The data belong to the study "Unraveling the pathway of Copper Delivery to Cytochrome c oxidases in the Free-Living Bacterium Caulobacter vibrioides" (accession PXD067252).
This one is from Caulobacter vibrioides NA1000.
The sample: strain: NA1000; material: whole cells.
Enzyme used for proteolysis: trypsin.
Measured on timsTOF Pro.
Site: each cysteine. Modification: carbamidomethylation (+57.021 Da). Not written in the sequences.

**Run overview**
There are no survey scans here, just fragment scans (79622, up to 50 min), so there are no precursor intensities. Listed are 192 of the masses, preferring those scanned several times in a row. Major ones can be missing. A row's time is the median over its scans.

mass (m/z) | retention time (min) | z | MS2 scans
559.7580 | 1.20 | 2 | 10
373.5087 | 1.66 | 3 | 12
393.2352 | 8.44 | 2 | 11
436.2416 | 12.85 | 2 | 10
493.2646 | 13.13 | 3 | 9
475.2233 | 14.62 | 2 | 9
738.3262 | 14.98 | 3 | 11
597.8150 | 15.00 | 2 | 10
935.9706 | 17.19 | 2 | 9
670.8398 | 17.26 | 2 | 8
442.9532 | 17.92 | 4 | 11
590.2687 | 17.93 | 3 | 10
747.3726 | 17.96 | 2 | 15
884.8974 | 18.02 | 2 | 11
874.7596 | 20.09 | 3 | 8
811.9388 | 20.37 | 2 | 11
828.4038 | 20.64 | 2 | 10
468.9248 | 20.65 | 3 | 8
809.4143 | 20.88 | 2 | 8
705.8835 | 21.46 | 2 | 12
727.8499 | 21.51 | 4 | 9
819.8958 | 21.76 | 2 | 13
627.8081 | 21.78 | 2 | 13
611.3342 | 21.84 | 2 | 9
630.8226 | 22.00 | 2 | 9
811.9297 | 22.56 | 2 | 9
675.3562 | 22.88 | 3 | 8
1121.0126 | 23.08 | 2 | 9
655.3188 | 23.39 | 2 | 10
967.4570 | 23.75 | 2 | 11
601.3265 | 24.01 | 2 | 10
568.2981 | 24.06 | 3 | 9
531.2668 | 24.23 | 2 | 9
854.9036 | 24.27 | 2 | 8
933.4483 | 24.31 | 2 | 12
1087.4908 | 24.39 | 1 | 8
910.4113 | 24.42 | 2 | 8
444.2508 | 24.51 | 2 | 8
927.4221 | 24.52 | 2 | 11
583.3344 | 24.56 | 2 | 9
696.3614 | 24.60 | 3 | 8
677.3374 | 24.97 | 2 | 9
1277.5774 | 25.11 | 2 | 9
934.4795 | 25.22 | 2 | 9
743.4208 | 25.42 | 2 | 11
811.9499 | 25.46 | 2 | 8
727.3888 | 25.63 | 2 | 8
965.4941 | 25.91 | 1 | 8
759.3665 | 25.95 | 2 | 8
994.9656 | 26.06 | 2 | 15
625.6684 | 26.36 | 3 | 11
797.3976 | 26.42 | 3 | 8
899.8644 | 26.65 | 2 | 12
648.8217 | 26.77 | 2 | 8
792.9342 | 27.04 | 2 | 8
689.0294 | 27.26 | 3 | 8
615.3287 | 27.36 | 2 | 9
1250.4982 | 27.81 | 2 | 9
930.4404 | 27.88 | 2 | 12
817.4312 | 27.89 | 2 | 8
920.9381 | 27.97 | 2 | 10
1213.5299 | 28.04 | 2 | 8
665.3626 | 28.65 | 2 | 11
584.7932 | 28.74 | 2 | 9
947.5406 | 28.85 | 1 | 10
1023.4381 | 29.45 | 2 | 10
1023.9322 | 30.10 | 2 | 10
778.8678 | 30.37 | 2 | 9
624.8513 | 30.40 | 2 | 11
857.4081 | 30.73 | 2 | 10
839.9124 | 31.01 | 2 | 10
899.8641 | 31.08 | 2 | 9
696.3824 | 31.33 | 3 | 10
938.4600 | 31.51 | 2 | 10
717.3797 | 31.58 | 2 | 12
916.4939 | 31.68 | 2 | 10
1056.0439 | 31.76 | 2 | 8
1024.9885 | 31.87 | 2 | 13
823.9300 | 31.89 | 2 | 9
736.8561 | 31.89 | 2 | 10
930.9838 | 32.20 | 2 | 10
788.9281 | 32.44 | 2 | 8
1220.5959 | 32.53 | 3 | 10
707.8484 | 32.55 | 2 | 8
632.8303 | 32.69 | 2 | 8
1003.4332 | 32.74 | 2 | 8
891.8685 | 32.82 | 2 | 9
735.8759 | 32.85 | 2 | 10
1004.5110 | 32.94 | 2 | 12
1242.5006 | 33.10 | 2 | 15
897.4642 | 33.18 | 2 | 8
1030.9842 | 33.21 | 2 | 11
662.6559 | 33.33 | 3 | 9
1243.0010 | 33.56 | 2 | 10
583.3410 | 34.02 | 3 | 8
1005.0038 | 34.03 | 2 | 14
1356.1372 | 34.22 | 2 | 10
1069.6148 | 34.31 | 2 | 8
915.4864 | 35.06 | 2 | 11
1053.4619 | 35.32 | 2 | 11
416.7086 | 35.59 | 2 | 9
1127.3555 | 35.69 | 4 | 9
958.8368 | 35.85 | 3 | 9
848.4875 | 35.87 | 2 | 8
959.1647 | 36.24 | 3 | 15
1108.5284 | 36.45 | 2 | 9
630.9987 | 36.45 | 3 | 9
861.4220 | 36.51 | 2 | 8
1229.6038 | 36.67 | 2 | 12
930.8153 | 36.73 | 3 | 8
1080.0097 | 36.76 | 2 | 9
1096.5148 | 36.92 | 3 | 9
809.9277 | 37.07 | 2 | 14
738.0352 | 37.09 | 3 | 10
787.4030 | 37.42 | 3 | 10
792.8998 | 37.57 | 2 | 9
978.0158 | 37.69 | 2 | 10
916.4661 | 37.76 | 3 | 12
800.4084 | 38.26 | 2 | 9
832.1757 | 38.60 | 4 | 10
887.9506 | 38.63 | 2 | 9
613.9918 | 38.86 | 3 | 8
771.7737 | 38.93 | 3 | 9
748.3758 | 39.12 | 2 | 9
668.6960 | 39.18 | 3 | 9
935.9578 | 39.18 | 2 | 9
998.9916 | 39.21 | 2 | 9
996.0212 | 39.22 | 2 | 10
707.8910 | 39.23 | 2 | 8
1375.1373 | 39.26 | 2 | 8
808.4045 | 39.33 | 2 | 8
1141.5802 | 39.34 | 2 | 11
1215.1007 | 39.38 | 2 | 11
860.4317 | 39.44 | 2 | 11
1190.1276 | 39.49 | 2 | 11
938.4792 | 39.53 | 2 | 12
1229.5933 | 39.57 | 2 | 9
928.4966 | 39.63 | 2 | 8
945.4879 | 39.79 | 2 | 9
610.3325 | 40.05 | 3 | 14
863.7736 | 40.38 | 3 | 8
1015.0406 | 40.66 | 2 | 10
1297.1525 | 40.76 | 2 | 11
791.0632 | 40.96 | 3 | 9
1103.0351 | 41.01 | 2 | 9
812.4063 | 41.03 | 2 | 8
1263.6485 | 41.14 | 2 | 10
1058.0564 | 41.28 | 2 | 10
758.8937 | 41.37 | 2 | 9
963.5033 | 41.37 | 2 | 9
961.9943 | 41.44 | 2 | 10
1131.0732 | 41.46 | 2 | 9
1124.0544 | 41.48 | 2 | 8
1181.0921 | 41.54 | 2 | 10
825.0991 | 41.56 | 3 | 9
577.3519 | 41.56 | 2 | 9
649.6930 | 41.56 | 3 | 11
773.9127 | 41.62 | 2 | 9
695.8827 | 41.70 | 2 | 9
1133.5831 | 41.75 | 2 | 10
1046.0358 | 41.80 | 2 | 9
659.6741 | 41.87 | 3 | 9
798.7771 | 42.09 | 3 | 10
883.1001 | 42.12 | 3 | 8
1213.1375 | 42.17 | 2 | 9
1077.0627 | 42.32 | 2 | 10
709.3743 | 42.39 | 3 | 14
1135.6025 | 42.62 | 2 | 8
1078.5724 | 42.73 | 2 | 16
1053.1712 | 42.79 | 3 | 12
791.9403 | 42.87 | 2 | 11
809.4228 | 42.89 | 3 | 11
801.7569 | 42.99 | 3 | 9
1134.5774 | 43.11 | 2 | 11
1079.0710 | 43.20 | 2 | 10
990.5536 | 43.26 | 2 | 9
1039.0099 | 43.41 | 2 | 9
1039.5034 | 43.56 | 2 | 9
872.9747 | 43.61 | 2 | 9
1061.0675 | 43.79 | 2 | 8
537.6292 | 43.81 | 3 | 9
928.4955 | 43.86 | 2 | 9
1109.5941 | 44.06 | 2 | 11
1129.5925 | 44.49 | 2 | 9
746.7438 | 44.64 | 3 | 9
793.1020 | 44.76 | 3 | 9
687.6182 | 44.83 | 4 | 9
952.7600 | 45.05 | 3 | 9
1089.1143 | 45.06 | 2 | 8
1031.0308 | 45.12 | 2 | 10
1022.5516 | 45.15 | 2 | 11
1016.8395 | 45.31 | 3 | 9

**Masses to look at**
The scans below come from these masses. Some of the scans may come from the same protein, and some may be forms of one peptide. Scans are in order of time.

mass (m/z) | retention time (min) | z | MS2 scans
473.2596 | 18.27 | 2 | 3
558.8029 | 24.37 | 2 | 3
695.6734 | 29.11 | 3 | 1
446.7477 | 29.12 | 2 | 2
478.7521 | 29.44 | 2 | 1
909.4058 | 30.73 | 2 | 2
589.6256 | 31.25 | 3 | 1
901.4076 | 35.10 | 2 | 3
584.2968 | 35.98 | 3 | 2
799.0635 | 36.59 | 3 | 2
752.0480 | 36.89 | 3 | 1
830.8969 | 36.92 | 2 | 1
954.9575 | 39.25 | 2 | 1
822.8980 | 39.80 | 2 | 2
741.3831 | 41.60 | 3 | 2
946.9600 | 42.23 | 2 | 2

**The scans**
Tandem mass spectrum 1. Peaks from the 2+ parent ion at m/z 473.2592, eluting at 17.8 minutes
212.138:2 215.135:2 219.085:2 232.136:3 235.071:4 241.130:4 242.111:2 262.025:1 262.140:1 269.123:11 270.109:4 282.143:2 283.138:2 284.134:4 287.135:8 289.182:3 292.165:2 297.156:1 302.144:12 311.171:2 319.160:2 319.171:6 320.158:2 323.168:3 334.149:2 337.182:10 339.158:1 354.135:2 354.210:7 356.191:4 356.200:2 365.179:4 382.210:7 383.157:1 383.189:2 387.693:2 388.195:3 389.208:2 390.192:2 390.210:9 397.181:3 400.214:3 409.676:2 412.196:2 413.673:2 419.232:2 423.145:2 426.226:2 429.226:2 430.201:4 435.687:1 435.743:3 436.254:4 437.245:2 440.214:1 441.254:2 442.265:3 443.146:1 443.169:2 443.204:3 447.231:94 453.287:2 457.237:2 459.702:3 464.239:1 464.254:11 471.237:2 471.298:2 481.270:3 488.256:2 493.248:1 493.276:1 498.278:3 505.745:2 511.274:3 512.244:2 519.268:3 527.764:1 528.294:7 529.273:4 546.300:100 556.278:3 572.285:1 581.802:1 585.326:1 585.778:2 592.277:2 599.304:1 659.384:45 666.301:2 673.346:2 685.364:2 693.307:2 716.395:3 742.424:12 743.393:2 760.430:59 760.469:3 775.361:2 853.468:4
Marked peaks: y3 +SGR = 319.171, y4 +A = 390.210, y5 +G = 447.231, y6 +V = 546.300, y7 +L = 659.384, y8 +T = 760.430, b3 +GQT = 287.135, y3-NH3 = 302.144, y5-NH3 = 430.201, y6-H2O = 528.294, y6-NH3 = 529.273, y8-H2O = 742.424, y9-H2O++ = 435.743, b3-H2O = 269.123, b3-NH3 = 270.109, b4-H2O = 382.210, b4-NH3 = 383.189, p-H2O++ = 464.254, int QTLV = 442.265
Interpretation: GQTLVGASGR
How sure: 0.99
From: methylmalonate-semialdehyde dehydrogenase (CoA acylating) (CCNA_02357, A0A0H3CA89)

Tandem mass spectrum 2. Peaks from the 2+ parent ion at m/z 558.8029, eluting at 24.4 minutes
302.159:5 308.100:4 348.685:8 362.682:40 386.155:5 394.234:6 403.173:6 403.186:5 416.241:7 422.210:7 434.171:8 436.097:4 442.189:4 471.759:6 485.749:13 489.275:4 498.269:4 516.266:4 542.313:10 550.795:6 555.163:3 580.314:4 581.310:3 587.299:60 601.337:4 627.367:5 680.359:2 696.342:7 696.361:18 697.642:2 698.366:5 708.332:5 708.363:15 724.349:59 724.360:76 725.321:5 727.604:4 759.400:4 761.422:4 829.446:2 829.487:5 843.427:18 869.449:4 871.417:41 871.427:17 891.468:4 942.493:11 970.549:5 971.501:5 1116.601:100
Marked peaks: y5 = 601.337, y7 +DI = 829.446, b3 +MRD = 403.173, b4 +I = 516.266, b5 +A = 587.299, b6 +H = 724.360, b6++ = 362.682, b7 +F = 871.427, b8++ +V = 485.749, b3-NH3 = 386.155, a6 = 696.361, a7 = 843.427, p = 1116.601
Interpretation: MRDIAHFVK
How sure: 0.99
From: methylmalonate-semialdehyde dehydrogenase (CoA acylating) (CCNA_02357, A0A0H3CA89)

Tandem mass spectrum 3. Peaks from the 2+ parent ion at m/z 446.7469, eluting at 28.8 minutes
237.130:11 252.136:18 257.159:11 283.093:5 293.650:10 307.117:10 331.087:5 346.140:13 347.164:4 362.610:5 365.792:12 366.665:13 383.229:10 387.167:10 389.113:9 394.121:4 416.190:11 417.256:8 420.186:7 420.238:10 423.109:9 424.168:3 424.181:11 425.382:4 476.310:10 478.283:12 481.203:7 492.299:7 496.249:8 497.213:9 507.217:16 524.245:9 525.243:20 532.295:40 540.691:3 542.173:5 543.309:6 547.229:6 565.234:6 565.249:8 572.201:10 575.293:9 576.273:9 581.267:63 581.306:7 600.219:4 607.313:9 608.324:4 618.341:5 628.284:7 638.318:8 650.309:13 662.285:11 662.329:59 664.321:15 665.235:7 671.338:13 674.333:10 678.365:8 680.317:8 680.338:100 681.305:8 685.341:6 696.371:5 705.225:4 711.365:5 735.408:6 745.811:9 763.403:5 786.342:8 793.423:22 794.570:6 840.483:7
Marked peaks: y4 = 524.245, y5 +G = 581.267, y6 +V = 680.338, y7 +L = 793.423, y3-NH3 = 420.186, y4-NH3 = 507.217, y6-H2O = 662.329
Interpretation: VLVGSFDR
How sure: 0.98
From: Alanine racemase (alr, Q9A7Q9)

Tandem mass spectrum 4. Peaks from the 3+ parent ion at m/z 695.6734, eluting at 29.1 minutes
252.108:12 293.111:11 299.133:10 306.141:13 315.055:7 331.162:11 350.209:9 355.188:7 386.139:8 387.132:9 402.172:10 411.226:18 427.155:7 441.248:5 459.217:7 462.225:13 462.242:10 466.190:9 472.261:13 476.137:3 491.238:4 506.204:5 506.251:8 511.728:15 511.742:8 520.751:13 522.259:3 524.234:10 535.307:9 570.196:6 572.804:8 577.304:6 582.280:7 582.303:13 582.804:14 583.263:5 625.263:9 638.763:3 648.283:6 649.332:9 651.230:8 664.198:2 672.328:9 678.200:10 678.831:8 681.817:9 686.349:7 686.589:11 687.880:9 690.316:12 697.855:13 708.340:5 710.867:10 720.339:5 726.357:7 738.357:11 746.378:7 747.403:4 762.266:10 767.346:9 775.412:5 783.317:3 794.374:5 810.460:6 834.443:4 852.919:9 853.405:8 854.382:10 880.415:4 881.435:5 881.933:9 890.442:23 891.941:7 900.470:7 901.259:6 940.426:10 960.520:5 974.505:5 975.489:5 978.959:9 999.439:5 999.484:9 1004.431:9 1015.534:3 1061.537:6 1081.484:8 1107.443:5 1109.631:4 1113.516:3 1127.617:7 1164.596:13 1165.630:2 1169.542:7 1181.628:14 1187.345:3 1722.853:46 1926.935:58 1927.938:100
Marked peaks: y3 +YTK = 411.226, y10 = 1127.617, y15 = 1722.853, y16++ +G = 890.442, y17 +F = 1926.935, y18++ +A = 999.484, y15-H2O++ = 852.919, y16-H2O++ = 881.435, y16-NH3++ = 881.933, y17 13C = 1927.938
Interpretation: SAFGDTNQHGVEGVKFYTK
How sure: 0.90
From: methylmalonate-semialdehyde dehydrogenase (CoA acylating) (CCNA_02357, A0A0H3CA89)

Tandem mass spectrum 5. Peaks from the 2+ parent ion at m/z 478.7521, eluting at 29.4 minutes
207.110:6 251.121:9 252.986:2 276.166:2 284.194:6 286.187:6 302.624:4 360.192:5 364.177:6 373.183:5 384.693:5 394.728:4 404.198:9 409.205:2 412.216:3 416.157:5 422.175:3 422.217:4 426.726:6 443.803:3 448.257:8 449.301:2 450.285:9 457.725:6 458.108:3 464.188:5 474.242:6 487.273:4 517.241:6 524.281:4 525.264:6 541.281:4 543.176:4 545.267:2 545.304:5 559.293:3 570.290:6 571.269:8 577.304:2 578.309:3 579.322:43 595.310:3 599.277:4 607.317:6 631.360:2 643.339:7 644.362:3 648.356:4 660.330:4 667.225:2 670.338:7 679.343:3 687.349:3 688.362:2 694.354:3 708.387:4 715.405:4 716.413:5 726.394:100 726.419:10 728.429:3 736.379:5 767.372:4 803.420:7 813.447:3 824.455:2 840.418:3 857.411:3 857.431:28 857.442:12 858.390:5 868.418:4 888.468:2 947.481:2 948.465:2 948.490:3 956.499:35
Marked peaks: y3 +FKR = 450.285, y4 +E = 579.322, y5 +F = 726.394, y6 +M = 857.431, y2-NH3 = 286.187, y5-H2O = 708.387, y6-NH3 = 840.418, p = 956.499
Interpretation: VMFEFKR
How sure: 0.95
From: methylmalonate-semialdehyde dehydrogenase (CoA acylating) (CCNA_02357, A0A0H3CA89)

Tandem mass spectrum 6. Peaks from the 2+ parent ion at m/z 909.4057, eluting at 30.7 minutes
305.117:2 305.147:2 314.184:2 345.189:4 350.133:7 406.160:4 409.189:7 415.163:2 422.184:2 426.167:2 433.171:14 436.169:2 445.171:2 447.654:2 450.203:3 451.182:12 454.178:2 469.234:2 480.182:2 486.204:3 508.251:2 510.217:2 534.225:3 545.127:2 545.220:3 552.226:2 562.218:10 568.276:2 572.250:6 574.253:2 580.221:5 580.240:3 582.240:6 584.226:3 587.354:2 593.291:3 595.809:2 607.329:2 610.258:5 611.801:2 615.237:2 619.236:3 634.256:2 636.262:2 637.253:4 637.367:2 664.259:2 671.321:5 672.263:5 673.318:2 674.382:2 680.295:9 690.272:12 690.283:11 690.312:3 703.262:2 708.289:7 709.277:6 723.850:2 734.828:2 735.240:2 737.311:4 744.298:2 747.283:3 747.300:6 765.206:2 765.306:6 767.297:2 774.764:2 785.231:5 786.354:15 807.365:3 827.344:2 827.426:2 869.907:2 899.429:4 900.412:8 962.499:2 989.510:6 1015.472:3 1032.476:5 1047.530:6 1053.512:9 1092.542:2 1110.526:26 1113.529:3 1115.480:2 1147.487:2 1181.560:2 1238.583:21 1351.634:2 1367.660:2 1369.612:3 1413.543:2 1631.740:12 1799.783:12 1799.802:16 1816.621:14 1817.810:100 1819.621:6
Marked peaks: y3 +SM[Oxidation]R = 409.189, y4 +Y = 572.250, y5 +V = 671.321, y6 +D = 786.354, y7 +I = 899.429, y9 +PG = 1053.512, y10 +G = 1110.526, y11 +A = 1181.560, y12 +G = 1238.583, y14++ +TE = 734.828, y15 +Y = 1631.740, b3 +GEY = 350.133, b4 +T = 451.182, b5 +E = 580.221, b6 +G = 637.253, b7 +A = 708.289, b8 +G = 765.306, b11 +PGI = 1032.476, b12 +D = 1147.487, y3-CH4SO = 345.189, y4-CH4SO = 508.251, y9-CH4SO = 989.510, y15-H2O++ = 807.365, b4-H2O = 433.171, b5-H2O = 562.218, b6-H2O = 619.236, b7-H2O = 690.272, b8-H2O = 747.300, a5 = 552.226, a8 = 737.311, p-H2O++ = 900.412, p = 1817.810
Interpretation: GEYTEGAGPGIDVYSM[Oxidation]R
How sure: 0.99
From: methylmalonate-semialdehyde dehydrogenase (CoA acylating) (CCNA_02357, A0A0H3CA89)

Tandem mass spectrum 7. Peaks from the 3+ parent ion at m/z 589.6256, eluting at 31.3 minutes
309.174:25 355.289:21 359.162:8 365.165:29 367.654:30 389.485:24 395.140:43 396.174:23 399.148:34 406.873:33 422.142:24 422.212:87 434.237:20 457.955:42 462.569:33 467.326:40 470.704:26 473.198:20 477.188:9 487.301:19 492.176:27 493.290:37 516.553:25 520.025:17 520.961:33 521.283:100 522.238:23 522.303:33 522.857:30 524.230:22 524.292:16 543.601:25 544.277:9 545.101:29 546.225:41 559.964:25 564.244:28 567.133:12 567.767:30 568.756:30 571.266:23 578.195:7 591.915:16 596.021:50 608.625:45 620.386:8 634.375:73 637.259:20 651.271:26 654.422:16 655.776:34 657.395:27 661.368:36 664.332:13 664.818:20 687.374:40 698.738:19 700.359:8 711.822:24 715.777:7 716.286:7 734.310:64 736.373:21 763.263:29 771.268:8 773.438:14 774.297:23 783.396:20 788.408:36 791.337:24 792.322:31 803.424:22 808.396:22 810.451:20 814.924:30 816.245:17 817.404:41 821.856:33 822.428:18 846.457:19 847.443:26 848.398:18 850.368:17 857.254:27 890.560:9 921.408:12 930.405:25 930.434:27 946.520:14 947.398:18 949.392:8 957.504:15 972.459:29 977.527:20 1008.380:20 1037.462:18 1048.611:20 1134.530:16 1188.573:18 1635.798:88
Marked peaks: b4 = 422.212, b5 +V = 521.283, b6 +L = 634.375, b8 +PD = 846.457, b13++ = 711.822, y12-H2O++ = 664.332, y12-NH3++ = 664.818, y15-NH3 = 1635.798, b6-NH3++ = 309.174, a5 = 493.290
Interpretation: NHGIVLPDADM[Oxidation]DQVVK
How sure: 0.80
Lower-ranked matches: something else (0.20)
From: methylmalonate-semialdehyde dehydrogenase (CoA acylating) (CCNA_02357, A0A0H3CA89), if the peptide is right

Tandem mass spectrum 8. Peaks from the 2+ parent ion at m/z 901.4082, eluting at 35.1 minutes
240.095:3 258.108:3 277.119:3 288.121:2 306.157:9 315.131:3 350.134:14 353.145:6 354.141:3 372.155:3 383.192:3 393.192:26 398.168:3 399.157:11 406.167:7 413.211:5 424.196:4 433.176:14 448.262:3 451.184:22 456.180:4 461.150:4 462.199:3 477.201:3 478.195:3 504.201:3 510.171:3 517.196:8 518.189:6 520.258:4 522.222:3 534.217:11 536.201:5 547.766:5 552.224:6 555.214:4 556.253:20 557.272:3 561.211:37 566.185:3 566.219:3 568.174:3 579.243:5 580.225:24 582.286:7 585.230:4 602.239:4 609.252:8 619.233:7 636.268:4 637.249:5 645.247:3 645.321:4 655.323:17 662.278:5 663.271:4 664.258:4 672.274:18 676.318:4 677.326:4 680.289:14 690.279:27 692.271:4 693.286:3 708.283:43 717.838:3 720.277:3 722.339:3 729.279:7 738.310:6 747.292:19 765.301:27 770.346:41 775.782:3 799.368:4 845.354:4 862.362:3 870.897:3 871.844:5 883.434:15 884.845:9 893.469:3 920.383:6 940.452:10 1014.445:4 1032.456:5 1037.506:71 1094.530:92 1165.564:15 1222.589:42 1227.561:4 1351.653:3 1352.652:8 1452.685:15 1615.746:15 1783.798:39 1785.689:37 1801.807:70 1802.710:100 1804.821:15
Against scan 6, this peptide measures about 16.00 Da lighter. Recurring here: that scan's b3, b4, b5, b6, b7, b8 and b11. Moved by the same mass: scan 6's y3 to 393.192, y4 to 556.253, y5 to 655.323, y6 to 770.346, y7 to 883.434.
Marked peaks: y2 +MR = 306.157, y3 +S = 393.192, y4 +Y = 556.253, y5 +V = 655.323, y6 +D = 770.346, y7 +I = 883.434, y8 +G = 940.452, y9 +P = 1037.506, y10 +G = 1094.530, y10++ = 547.766, y11 +A = 1165.564, y12 +G = 1222.589, y13 +E = 1351.653, y13++ = 676.318, y14 +T = 1452.685, y15 +Y = 1615.746, b3 +GEY = 350.134, b4 +T = 451.184, b5 +E = 580.225, b6 +G = 637.249, b7 +A = 708.283, b8 +G = 765.301, b9 +P = 862.362, b11 +GI = 1032.456, y14-H2O++ = 717.838, y15-H2O++ = 799.368, b4-H2O = 433.176, b6-H2O = 619.233, b7-H2O = 690.279, b8-H2O = 747.292, b11-H2O = 1014.445, a6 = 609.252, a7 = 680.289, p = 1801.807, int EGA = 258.108, int TEG = 288.121, int EGAG = 315.131, int PGID = 383.192, int PGIDVY = 645.321
Interpretation: GEYTEGAGPGIDVYSMR
How sure: 0.99
From: methylmalonate-semialdehyde dehydrogenase (CoA acylating) (CCNA_02357, A0A0H3CA89)

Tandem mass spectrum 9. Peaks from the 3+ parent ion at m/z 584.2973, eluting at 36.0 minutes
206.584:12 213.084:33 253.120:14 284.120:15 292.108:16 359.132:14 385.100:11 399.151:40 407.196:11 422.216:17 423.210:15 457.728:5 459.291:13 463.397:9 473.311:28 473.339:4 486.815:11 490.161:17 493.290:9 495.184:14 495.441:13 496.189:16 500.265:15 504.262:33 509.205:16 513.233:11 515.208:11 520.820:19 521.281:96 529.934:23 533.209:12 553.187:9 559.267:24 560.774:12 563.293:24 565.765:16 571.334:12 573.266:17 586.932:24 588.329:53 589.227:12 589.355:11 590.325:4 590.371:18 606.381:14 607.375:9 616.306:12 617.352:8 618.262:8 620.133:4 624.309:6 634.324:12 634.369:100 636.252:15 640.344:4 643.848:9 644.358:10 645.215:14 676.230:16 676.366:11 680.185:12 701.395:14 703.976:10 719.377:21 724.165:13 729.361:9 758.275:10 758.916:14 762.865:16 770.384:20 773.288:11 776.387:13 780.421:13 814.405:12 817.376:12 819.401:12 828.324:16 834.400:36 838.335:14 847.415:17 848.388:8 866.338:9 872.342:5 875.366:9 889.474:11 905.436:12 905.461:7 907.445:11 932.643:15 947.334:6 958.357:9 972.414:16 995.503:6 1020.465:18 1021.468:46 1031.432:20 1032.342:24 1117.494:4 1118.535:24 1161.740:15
Marked peaks: y4 = 473.311, y5 +D = 588.329, y6 +M = 719.377, y7 +D = 834.400, y8 +A = 905.436, y9 +D = 1020.465, y10++ +P = 559.267, b4 = 422.216, b5 +V = 521.281, b6 +L = 634.369, y7-NH3 = 817.376, b3-NH3 = 292.108, b5-NH3 = 504.262, b6-NH3 = 617.352, b11-H2O++ = 573.266, a5 = 493.290, int PDAD = 399.151, int DMDQ = 490.161, int PDADMD = 645.215
Interpretation: NHGIVLPDADMDQVVK
How sure: 0.99
From: methylmalonate-semialdehyde dehydrogenase (CoA acylating) (CCNA_02357, A0A0H3CA89)

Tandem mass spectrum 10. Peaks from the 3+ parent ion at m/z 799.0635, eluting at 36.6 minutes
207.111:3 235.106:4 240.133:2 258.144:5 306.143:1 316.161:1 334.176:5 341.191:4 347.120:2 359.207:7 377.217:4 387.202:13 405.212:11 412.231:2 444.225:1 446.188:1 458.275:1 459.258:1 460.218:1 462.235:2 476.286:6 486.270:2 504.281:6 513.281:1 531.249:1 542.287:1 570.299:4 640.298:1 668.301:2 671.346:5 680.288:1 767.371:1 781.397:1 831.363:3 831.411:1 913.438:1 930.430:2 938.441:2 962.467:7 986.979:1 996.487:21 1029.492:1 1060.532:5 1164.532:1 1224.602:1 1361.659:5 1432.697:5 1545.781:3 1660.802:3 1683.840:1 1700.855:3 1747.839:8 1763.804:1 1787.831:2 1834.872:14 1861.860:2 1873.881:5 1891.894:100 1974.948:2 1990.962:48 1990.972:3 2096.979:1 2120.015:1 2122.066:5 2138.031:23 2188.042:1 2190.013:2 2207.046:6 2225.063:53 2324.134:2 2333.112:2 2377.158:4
Marked peaks: y3 +HGK = 341.191, y4 +A = 412.231, y5 +T = 513.281, y6 +G = 570.299, y7 +T = 671.346, y9 +YQ = 962.467, y11 +YV = 1224.602, y12 +H = 1361.659, y13 +A = 1432.697, y14 +I = 1545.781, y15 +D = 1660.802, y16 +S = 1747.839, y17 +S = 1834.872, y18 +G = 1891.894, y19 +V = 1990.962, y20 +F = 2138.031, y21 +S = 2225.063, y22 +V = 2324.134, b3 +AVS = 258.144, b4 +F = 405.212, b5 +V = 504.281, b17++ = 913.438, y8-H2O = 781.397, y18-H2O = 1873.881, y19-H2O++ = 986.979, y20-H2O = 2120.015, y21-H2O = 2207.046, b3-H2O = 240.133, b4-H2O = 387.202, b5-H2O = 486.270, a4 = 377.217, a5 = 476.286, int SF-CO = 207.111, int SF = 235.106, int VSF = 334.176, int GSSD = 347.120
Interpretation: AVSFVGSSDIAHYVYQTGTAHGK
How sure: 0.99
From: methylmalonate-semialdehyde dehydrogenase (CoA acylating) (CCNA_02357, A0A0H3CA89)

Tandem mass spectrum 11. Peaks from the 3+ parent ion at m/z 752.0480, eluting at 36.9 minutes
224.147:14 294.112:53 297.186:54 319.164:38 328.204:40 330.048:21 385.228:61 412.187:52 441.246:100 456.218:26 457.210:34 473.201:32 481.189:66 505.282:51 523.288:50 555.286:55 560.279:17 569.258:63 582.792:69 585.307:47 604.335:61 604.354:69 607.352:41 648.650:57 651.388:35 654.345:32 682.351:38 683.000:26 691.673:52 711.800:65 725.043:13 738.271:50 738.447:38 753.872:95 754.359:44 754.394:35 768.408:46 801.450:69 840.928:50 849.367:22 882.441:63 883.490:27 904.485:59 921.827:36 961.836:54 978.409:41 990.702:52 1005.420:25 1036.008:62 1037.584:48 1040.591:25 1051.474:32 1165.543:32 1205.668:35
Marked peaks: y3 +GDK = 319.164, y4 +H = 456.218, y5 +V = 555.286, y6 +V = 654.345, y7 +N = 768.408, y8++ +L = 441.246, y10 +GV = 1037.584, y12 +PA = 1205.668, y17++ = 840.928, b9 = 978.409
Interpretation: LAELM[Oxidation]M[Oxidation]EAGAPAGVLNVVHGDK
How sure: 0.90
From: methylmalonate-semialdehyde dehydrogenase (CoA acylating) (CCNA_02357, A0A0H3CA89)

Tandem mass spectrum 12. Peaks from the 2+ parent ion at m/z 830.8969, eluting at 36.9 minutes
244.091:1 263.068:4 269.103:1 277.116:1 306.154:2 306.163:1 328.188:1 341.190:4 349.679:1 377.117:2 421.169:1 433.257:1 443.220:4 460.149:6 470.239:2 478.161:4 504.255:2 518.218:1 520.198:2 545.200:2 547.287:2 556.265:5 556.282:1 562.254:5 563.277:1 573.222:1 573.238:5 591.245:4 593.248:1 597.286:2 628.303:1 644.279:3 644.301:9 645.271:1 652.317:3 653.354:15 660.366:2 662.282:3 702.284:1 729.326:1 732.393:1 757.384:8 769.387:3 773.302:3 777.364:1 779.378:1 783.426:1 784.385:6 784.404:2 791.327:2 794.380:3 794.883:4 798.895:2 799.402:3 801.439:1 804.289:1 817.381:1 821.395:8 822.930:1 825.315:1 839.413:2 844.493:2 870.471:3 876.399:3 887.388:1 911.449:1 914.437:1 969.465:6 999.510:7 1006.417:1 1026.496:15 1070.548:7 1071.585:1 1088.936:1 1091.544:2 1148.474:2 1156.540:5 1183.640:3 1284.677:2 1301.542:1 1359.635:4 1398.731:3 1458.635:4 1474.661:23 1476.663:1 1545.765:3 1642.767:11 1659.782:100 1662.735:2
Marked peaks: y3 +HGK = 341.190, y4 +E = 470.239, y6 +SS = 644.301, y7 +L = 757.384, y8 +I = 870.471, y9 +E = 999.510, y10 +A = 1070.548, y11 +L = 1183.640, y12 +T = 1284.677, y13 +N = 1398.731, y14 +M[Oxidation] = 1545.765, b2 +DM[Oxidation] = 263.068, b3 +N = 377.117, b4 +T = 478.161, b5 +L = 591.245, b6 +A = 662.282, b7 +E = 791.327, b13++ = 729.326, b4-H2O = 460.149, b5-H2O = 573.238, b6-H2O = 644.279, b7-H2O = 773.302, b8-NH3 = 887.388, p-CH4SO++ = 798.895, p-CH4SO++ 13C = 799.402
Interpretation: DM[Oxidation]NTLAEILSSEHGK
How sure: 0.99
From: methylmalonate-semialdehyde dehydrogenase (CoA acylating) (CCNA_02357, A0A0H3CA89)

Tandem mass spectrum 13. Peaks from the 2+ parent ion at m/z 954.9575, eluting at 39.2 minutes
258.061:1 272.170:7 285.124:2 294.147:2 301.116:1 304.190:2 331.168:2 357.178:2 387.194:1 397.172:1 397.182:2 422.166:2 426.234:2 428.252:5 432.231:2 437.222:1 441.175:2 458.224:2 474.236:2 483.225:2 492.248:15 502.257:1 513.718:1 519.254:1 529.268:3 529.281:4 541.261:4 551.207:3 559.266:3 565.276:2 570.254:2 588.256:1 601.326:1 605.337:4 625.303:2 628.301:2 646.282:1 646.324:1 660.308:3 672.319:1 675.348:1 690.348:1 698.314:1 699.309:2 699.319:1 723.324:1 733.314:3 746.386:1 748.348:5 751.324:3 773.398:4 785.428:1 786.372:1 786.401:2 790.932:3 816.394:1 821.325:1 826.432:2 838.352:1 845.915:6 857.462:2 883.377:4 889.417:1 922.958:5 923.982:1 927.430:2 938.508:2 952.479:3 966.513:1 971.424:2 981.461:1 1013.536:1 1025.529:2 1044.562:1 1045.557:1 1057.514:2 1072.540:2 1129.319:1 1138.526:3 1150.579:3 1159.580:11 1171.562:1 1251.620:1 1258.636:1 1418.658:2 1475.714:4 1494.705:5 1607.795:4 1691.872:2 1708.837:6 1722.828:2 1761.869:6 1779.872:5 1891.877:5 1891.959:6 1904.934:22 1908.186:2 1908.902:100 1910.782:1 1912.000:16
Marked peaks: y2 +M[Oxidation]K = 294.147, y4 +PT = 492.248, y5 +I = 605.337, y8 +SFV = 938.508, y9 +S = 1025.529, y16 = 1722.828, b6 = 698.314, b9 +ADS = 971.424, y4-CH4SO = 428.252, y4-H2O = 474.236, p-CH4SO++ = 922.958, p = 1908.902
Interpretation: WPEGEVADSSFVIPTM[Oxidation]K
How sure: 0.90
From: methylmalonate-semialdehyde dehydrogenase (CoA acylating) (CCNA_02357, A0A0H3CA89)

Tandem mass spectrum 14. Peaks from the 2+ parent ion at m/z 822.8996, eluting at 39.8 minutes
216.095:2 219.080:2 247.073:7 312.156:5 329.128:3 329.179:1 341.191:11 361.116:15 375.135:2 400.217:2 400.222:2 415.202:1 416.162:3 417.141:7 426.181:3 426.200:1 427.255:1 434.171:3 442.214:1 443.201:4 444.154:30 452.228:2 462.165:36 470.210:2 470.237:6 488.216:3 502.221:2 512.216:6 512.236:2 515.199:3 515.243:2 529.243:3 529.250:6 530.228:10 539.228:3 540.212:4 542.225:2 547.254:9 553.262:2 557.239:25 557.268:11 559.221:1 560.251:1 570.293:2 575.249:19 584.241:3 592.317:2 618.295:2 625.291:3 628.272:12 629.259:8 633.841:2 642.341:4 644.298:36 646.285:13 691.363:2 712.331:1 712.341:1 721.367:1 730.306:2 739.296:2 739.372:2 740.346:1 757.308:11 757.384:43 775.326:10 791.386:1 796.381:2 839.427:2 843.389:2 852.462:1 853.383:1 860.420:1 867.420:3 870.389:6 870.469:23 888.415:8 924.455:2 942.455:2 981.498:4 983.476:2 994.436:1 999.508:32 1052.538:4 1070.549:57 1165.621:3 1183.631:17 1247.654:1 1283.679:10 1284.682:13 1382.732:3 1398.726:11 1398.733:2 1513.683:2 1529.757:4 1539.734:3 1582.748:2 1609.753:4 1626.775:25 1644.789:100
Against scan 12, this peptide measures about 15.99 Da lighter. Shared peaks include that scan's y6, y7, y8, y9, y10, y11, y12 and y13. Shifted by that mass: scan 12's b2 to 247.073, b3 to 361.116, b4 to 462.165, b5 to 575.249, b6 to 646.285.
Marked peaks: y3 +HGK = 341.191, y4 +E = 470.237, y5 +S = 557.268, y6 +S = 644.298, y7 +L = 757.384, y8 +I = 870.469, y9 +E = 999.508, y10 +A = 1070.549, y11 +L = 1183.631, y11++ = 592.317, y12 +T = 1284.682, y13 +N = 1398.726, y14 +M = 1529.757, b2 +DM = 247.073, b3 +N = 361.116, b4 +T = 462.165, b5 +L = 575.249, b6 +A = 646.285, b7 +E = 775.326, b8 +I = 888.415, y4-H2O = 452.228, y7-H2O = 739.372, y7-NH3 = 740.346, y8-H2O = 852.462, y9-H2O = 981.498, y10-H2O = 1052.538, y11-H2O = 1165.621, y12-H2O++ = 633.841, b4-H2O = 444.154, b5-H2O = 557.239, b6-H2O = 628.272, b6-NH3 = 629.259, b7-H2O = 757.308, b8-H2O = 870.389, b9-H2O = 983.476, b13-H2O++ = 712.331, a2 = 219.080, a4 = 434.171, a5 = 547.254, a6 = 618.295, a8 = 860.420, p = 1644.789, int NT = 216.095, int NTL = 329.179, int NTLA = 400.217, int LAEI = 427.255
Interpretation: DMNTLAEILSSEHGK
How sure: 0.99
From: methylmalonate-semialdehyde dehydrogenase (CoA acylating) (CCNA_02357, A0A0H3CA89)

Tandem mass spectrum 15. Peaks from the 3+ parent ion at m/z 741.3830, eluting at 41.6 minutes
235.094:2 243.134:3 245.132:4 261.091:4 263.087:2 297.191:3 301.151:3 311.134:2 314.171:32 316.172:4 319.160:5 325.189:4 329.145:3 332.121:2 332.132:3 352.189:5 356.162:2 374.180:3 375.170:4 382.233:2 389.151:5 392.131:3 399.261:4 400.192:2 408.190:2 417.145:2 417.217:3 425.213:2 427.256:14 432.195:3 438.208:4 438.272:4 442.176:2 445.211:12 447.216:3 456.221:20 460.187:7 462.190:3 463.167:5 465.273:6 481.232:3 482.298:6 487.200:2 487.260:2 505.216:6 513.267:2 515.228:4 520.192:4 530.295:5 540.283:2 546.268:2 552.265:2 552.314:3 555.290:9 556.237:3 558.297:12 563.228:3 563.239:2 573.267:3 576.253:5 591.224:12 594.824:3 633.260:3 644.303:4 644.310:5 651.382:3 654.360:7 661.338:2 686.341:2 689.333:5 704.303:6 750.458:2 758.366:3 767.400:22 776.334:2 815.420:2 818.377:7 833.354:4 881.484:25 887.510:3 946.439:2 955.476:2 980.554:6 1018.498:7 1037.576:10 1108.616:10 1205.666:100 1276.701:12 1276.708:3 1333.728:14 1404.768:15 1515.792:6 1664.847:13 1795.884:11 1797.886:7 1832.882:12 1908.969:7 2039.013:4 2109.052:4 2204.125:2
Relative to scan 11, the neutral mass is about 31.99 Da lighter. The peaks in common include that scan's y3, y4, y5, y6, y10 and y12.
Marked peaks: y3 +GDK = 319.160, y4 +H = 456.221, y5 +V = 555.290, y6 +V = 654.360, y8 +LN = 881.484, y9 +V = 980.554, y10 +G = 1037.576, y11 +A = 1108.616, y12 +P = 1205.666, y13 +A = 1276.701, y14 +G = 1333.728, y15 +A = 1404.768, y16++ +E = 767.400, y17 +M = 1664.847, y18 +M = 1795.884, y19 +L = 1908.969, y21 +AE = 2109.052, b3 +LAE = 314.171, b4 +L = 427.256, b5 +M = 558.297, b6 +M = 689.333, b7 +E = 818.377, b9 +AG = 946.439, y3-H2O = 301.151, y4-H2O = 438.208, y12-NH3++ = 594.824, y16-H2O = 1515.792, b5-H2O = 540.283, a4 = 399.261, a6 = 661.338, int MM-CO = 235.094, int EL = 243.134, int LM = 245.132, int ME = 261.091, int MM = 263.087, int PAGV = 325.189, int EAGA = 329.145, int MEAG = 389.151, int MME = 392.131, int PAGVL = 438.272, int AELM = 445.211, int MMEA = 463.167, int ELMM = 505.216, int PAGVLN = 552.314
Interpretation: LAELMMEAGAPAGVLNVVHGDK
How sure: 0.99
From: methylmalonate-semialdehyde dehydrogenase (CoA acylating) (CCNA_02357, A0A0H3CA89)

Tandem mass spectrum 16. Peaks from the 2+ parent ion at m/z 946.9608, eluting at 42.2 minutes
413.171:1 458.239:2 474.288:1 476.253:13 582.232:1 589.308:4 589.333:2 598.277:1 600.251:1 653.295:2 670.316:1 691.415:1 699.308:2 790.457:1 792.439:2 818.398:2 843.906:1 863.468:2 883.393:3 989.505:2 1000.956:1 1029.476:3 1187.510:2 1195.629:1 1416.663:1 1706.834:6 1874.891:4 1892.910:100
Relative to scan 13, this peptide measures about 15.99 Da lighter. Moved by the same mass: that scan's y4 to 476.253, y5 to 589.333, y16 to 1706.834.
Marked peaks: y4 = 476.253, y5 +I = 589.333, y16 = 1706.834, y4-H2O = 458.239, y11-H2O++ = 589.308, b11-H2O = 1187.510, p = 1892.910
Interpretation: WPEGEVADSSFVIPTMK
How sure: 0.60
Lower-ranked matches: something else (0.40)
From: methylmalonate-semialdehyde dehydrogenase (CoA acylating) (CCNA_02357, A0A0H3CA89), if the peptide is right

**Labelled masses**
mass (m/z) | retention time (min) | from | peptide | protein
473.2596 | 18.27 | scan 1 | GQTLVGASGR | methylmalonate-semialdehyde dehydrogenase (CoA acylating) (A0A0H3CA89)
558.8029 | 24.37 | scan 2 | MRDIAHFVK | methylmalonate-semialdehyde dehydrogenase (CoA acylating) (A0A0H3CA89)
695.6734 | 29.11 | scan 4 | SAFGDTNQHGVEGVKFYTK | methylmalonate-semialdehyde dehydrogenase (CoA acylating) (A0A0H3CA89)
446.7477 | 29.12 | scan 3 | VLVGSFDR | alr
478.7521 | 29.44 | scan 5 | VMFEFKR | methylmalonate-semialdehyde dehydrogenase (CoA acylating) (A0A0H3CA89)
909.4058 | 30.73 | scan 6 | GEYTEGAGPGIDVYSM[Oxidation]R | methylmalonate-semialdehyde dehydrogenase (CoA acylating) (A0A0H3CA89)
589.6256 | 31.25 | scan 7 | NHGIVLPDADM[Oxidation]DQVVK (uncertain) | methylmalonate-semialdehyde dehydrogenase (CoA acylating) (A0A0H3CA89), if the peptide is right
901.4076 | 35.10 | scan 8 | GEYTEGAGPGIDVYSMR | methylmalonate-semialdehyde dehydrogenase (CoA acylating) (A0A0H3CA89)
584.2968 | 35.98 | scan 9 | NHGIVLPDADMDQVVK | methylmalonate-semialdehyde dehydrogenase (CoA acylating) (A0A0H3CA89)
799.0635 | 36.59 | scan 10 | AVSFVGSSDIAHYVYQTGTAHGK | methylmalonate-semialdehyde dehydrogenase (CoA acylating) (A0A0H3CA89)
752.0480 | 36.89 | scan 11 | LAELM[Oxidation]M[Oxidation]EAGAPAGVLNVVHGDK | methylmalonate-semialdehyde dehydrogenase (CoA acylating) (A0A0H3CA89)
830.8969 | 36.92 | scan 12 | DM[Oxidation]NTLAEILSSEHGK | methylmalonate-semialdehyde dehydrogenase (CoA acylating) (A0A0H3CA89)
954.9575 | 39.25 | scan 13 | WPEGEVADSSFVIPTM[Oxidation]K | methylmalonate-semialdehyde dehydrogenase (CoA acylating) (A0A0H3CA89)
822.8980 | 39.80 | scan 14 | DMNTLAEILSSEHGK | methylmalonate-semialdehyde dehydrogenase (CoA acylating) (A0A0H3CA89)
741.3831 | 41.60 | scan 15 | LAELMMEAGAPAGVLNVVHGDK | methylmalonate-semialdehyde dehydrogenase (CoA acylating) (A0A0H3CA89)
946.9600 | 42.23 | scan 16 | WPEGEVADSSFVIPTMK (uncertain) | methylmalonate-semialdehyde dehydrogenase (CoA acylating) (A0A0H3CA89), if the peptide is right

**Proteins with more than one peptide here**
- Scans 1, 2, 4, 5, 6, 8, 9, 10, 11, 12, 13, 14 and 15: 10 peptides of methylmalonate-semialdehyde dehydrogenase (CoA acylating) (CCNA_02357, A0A0H3CA89). These scans cover residues 1-19, 68-74, 79-93, 121-137, 185-206, 220-242, 252-267, 456-474 and 482-498 of its 498 residues. Scans 7 and 16 may belong here too.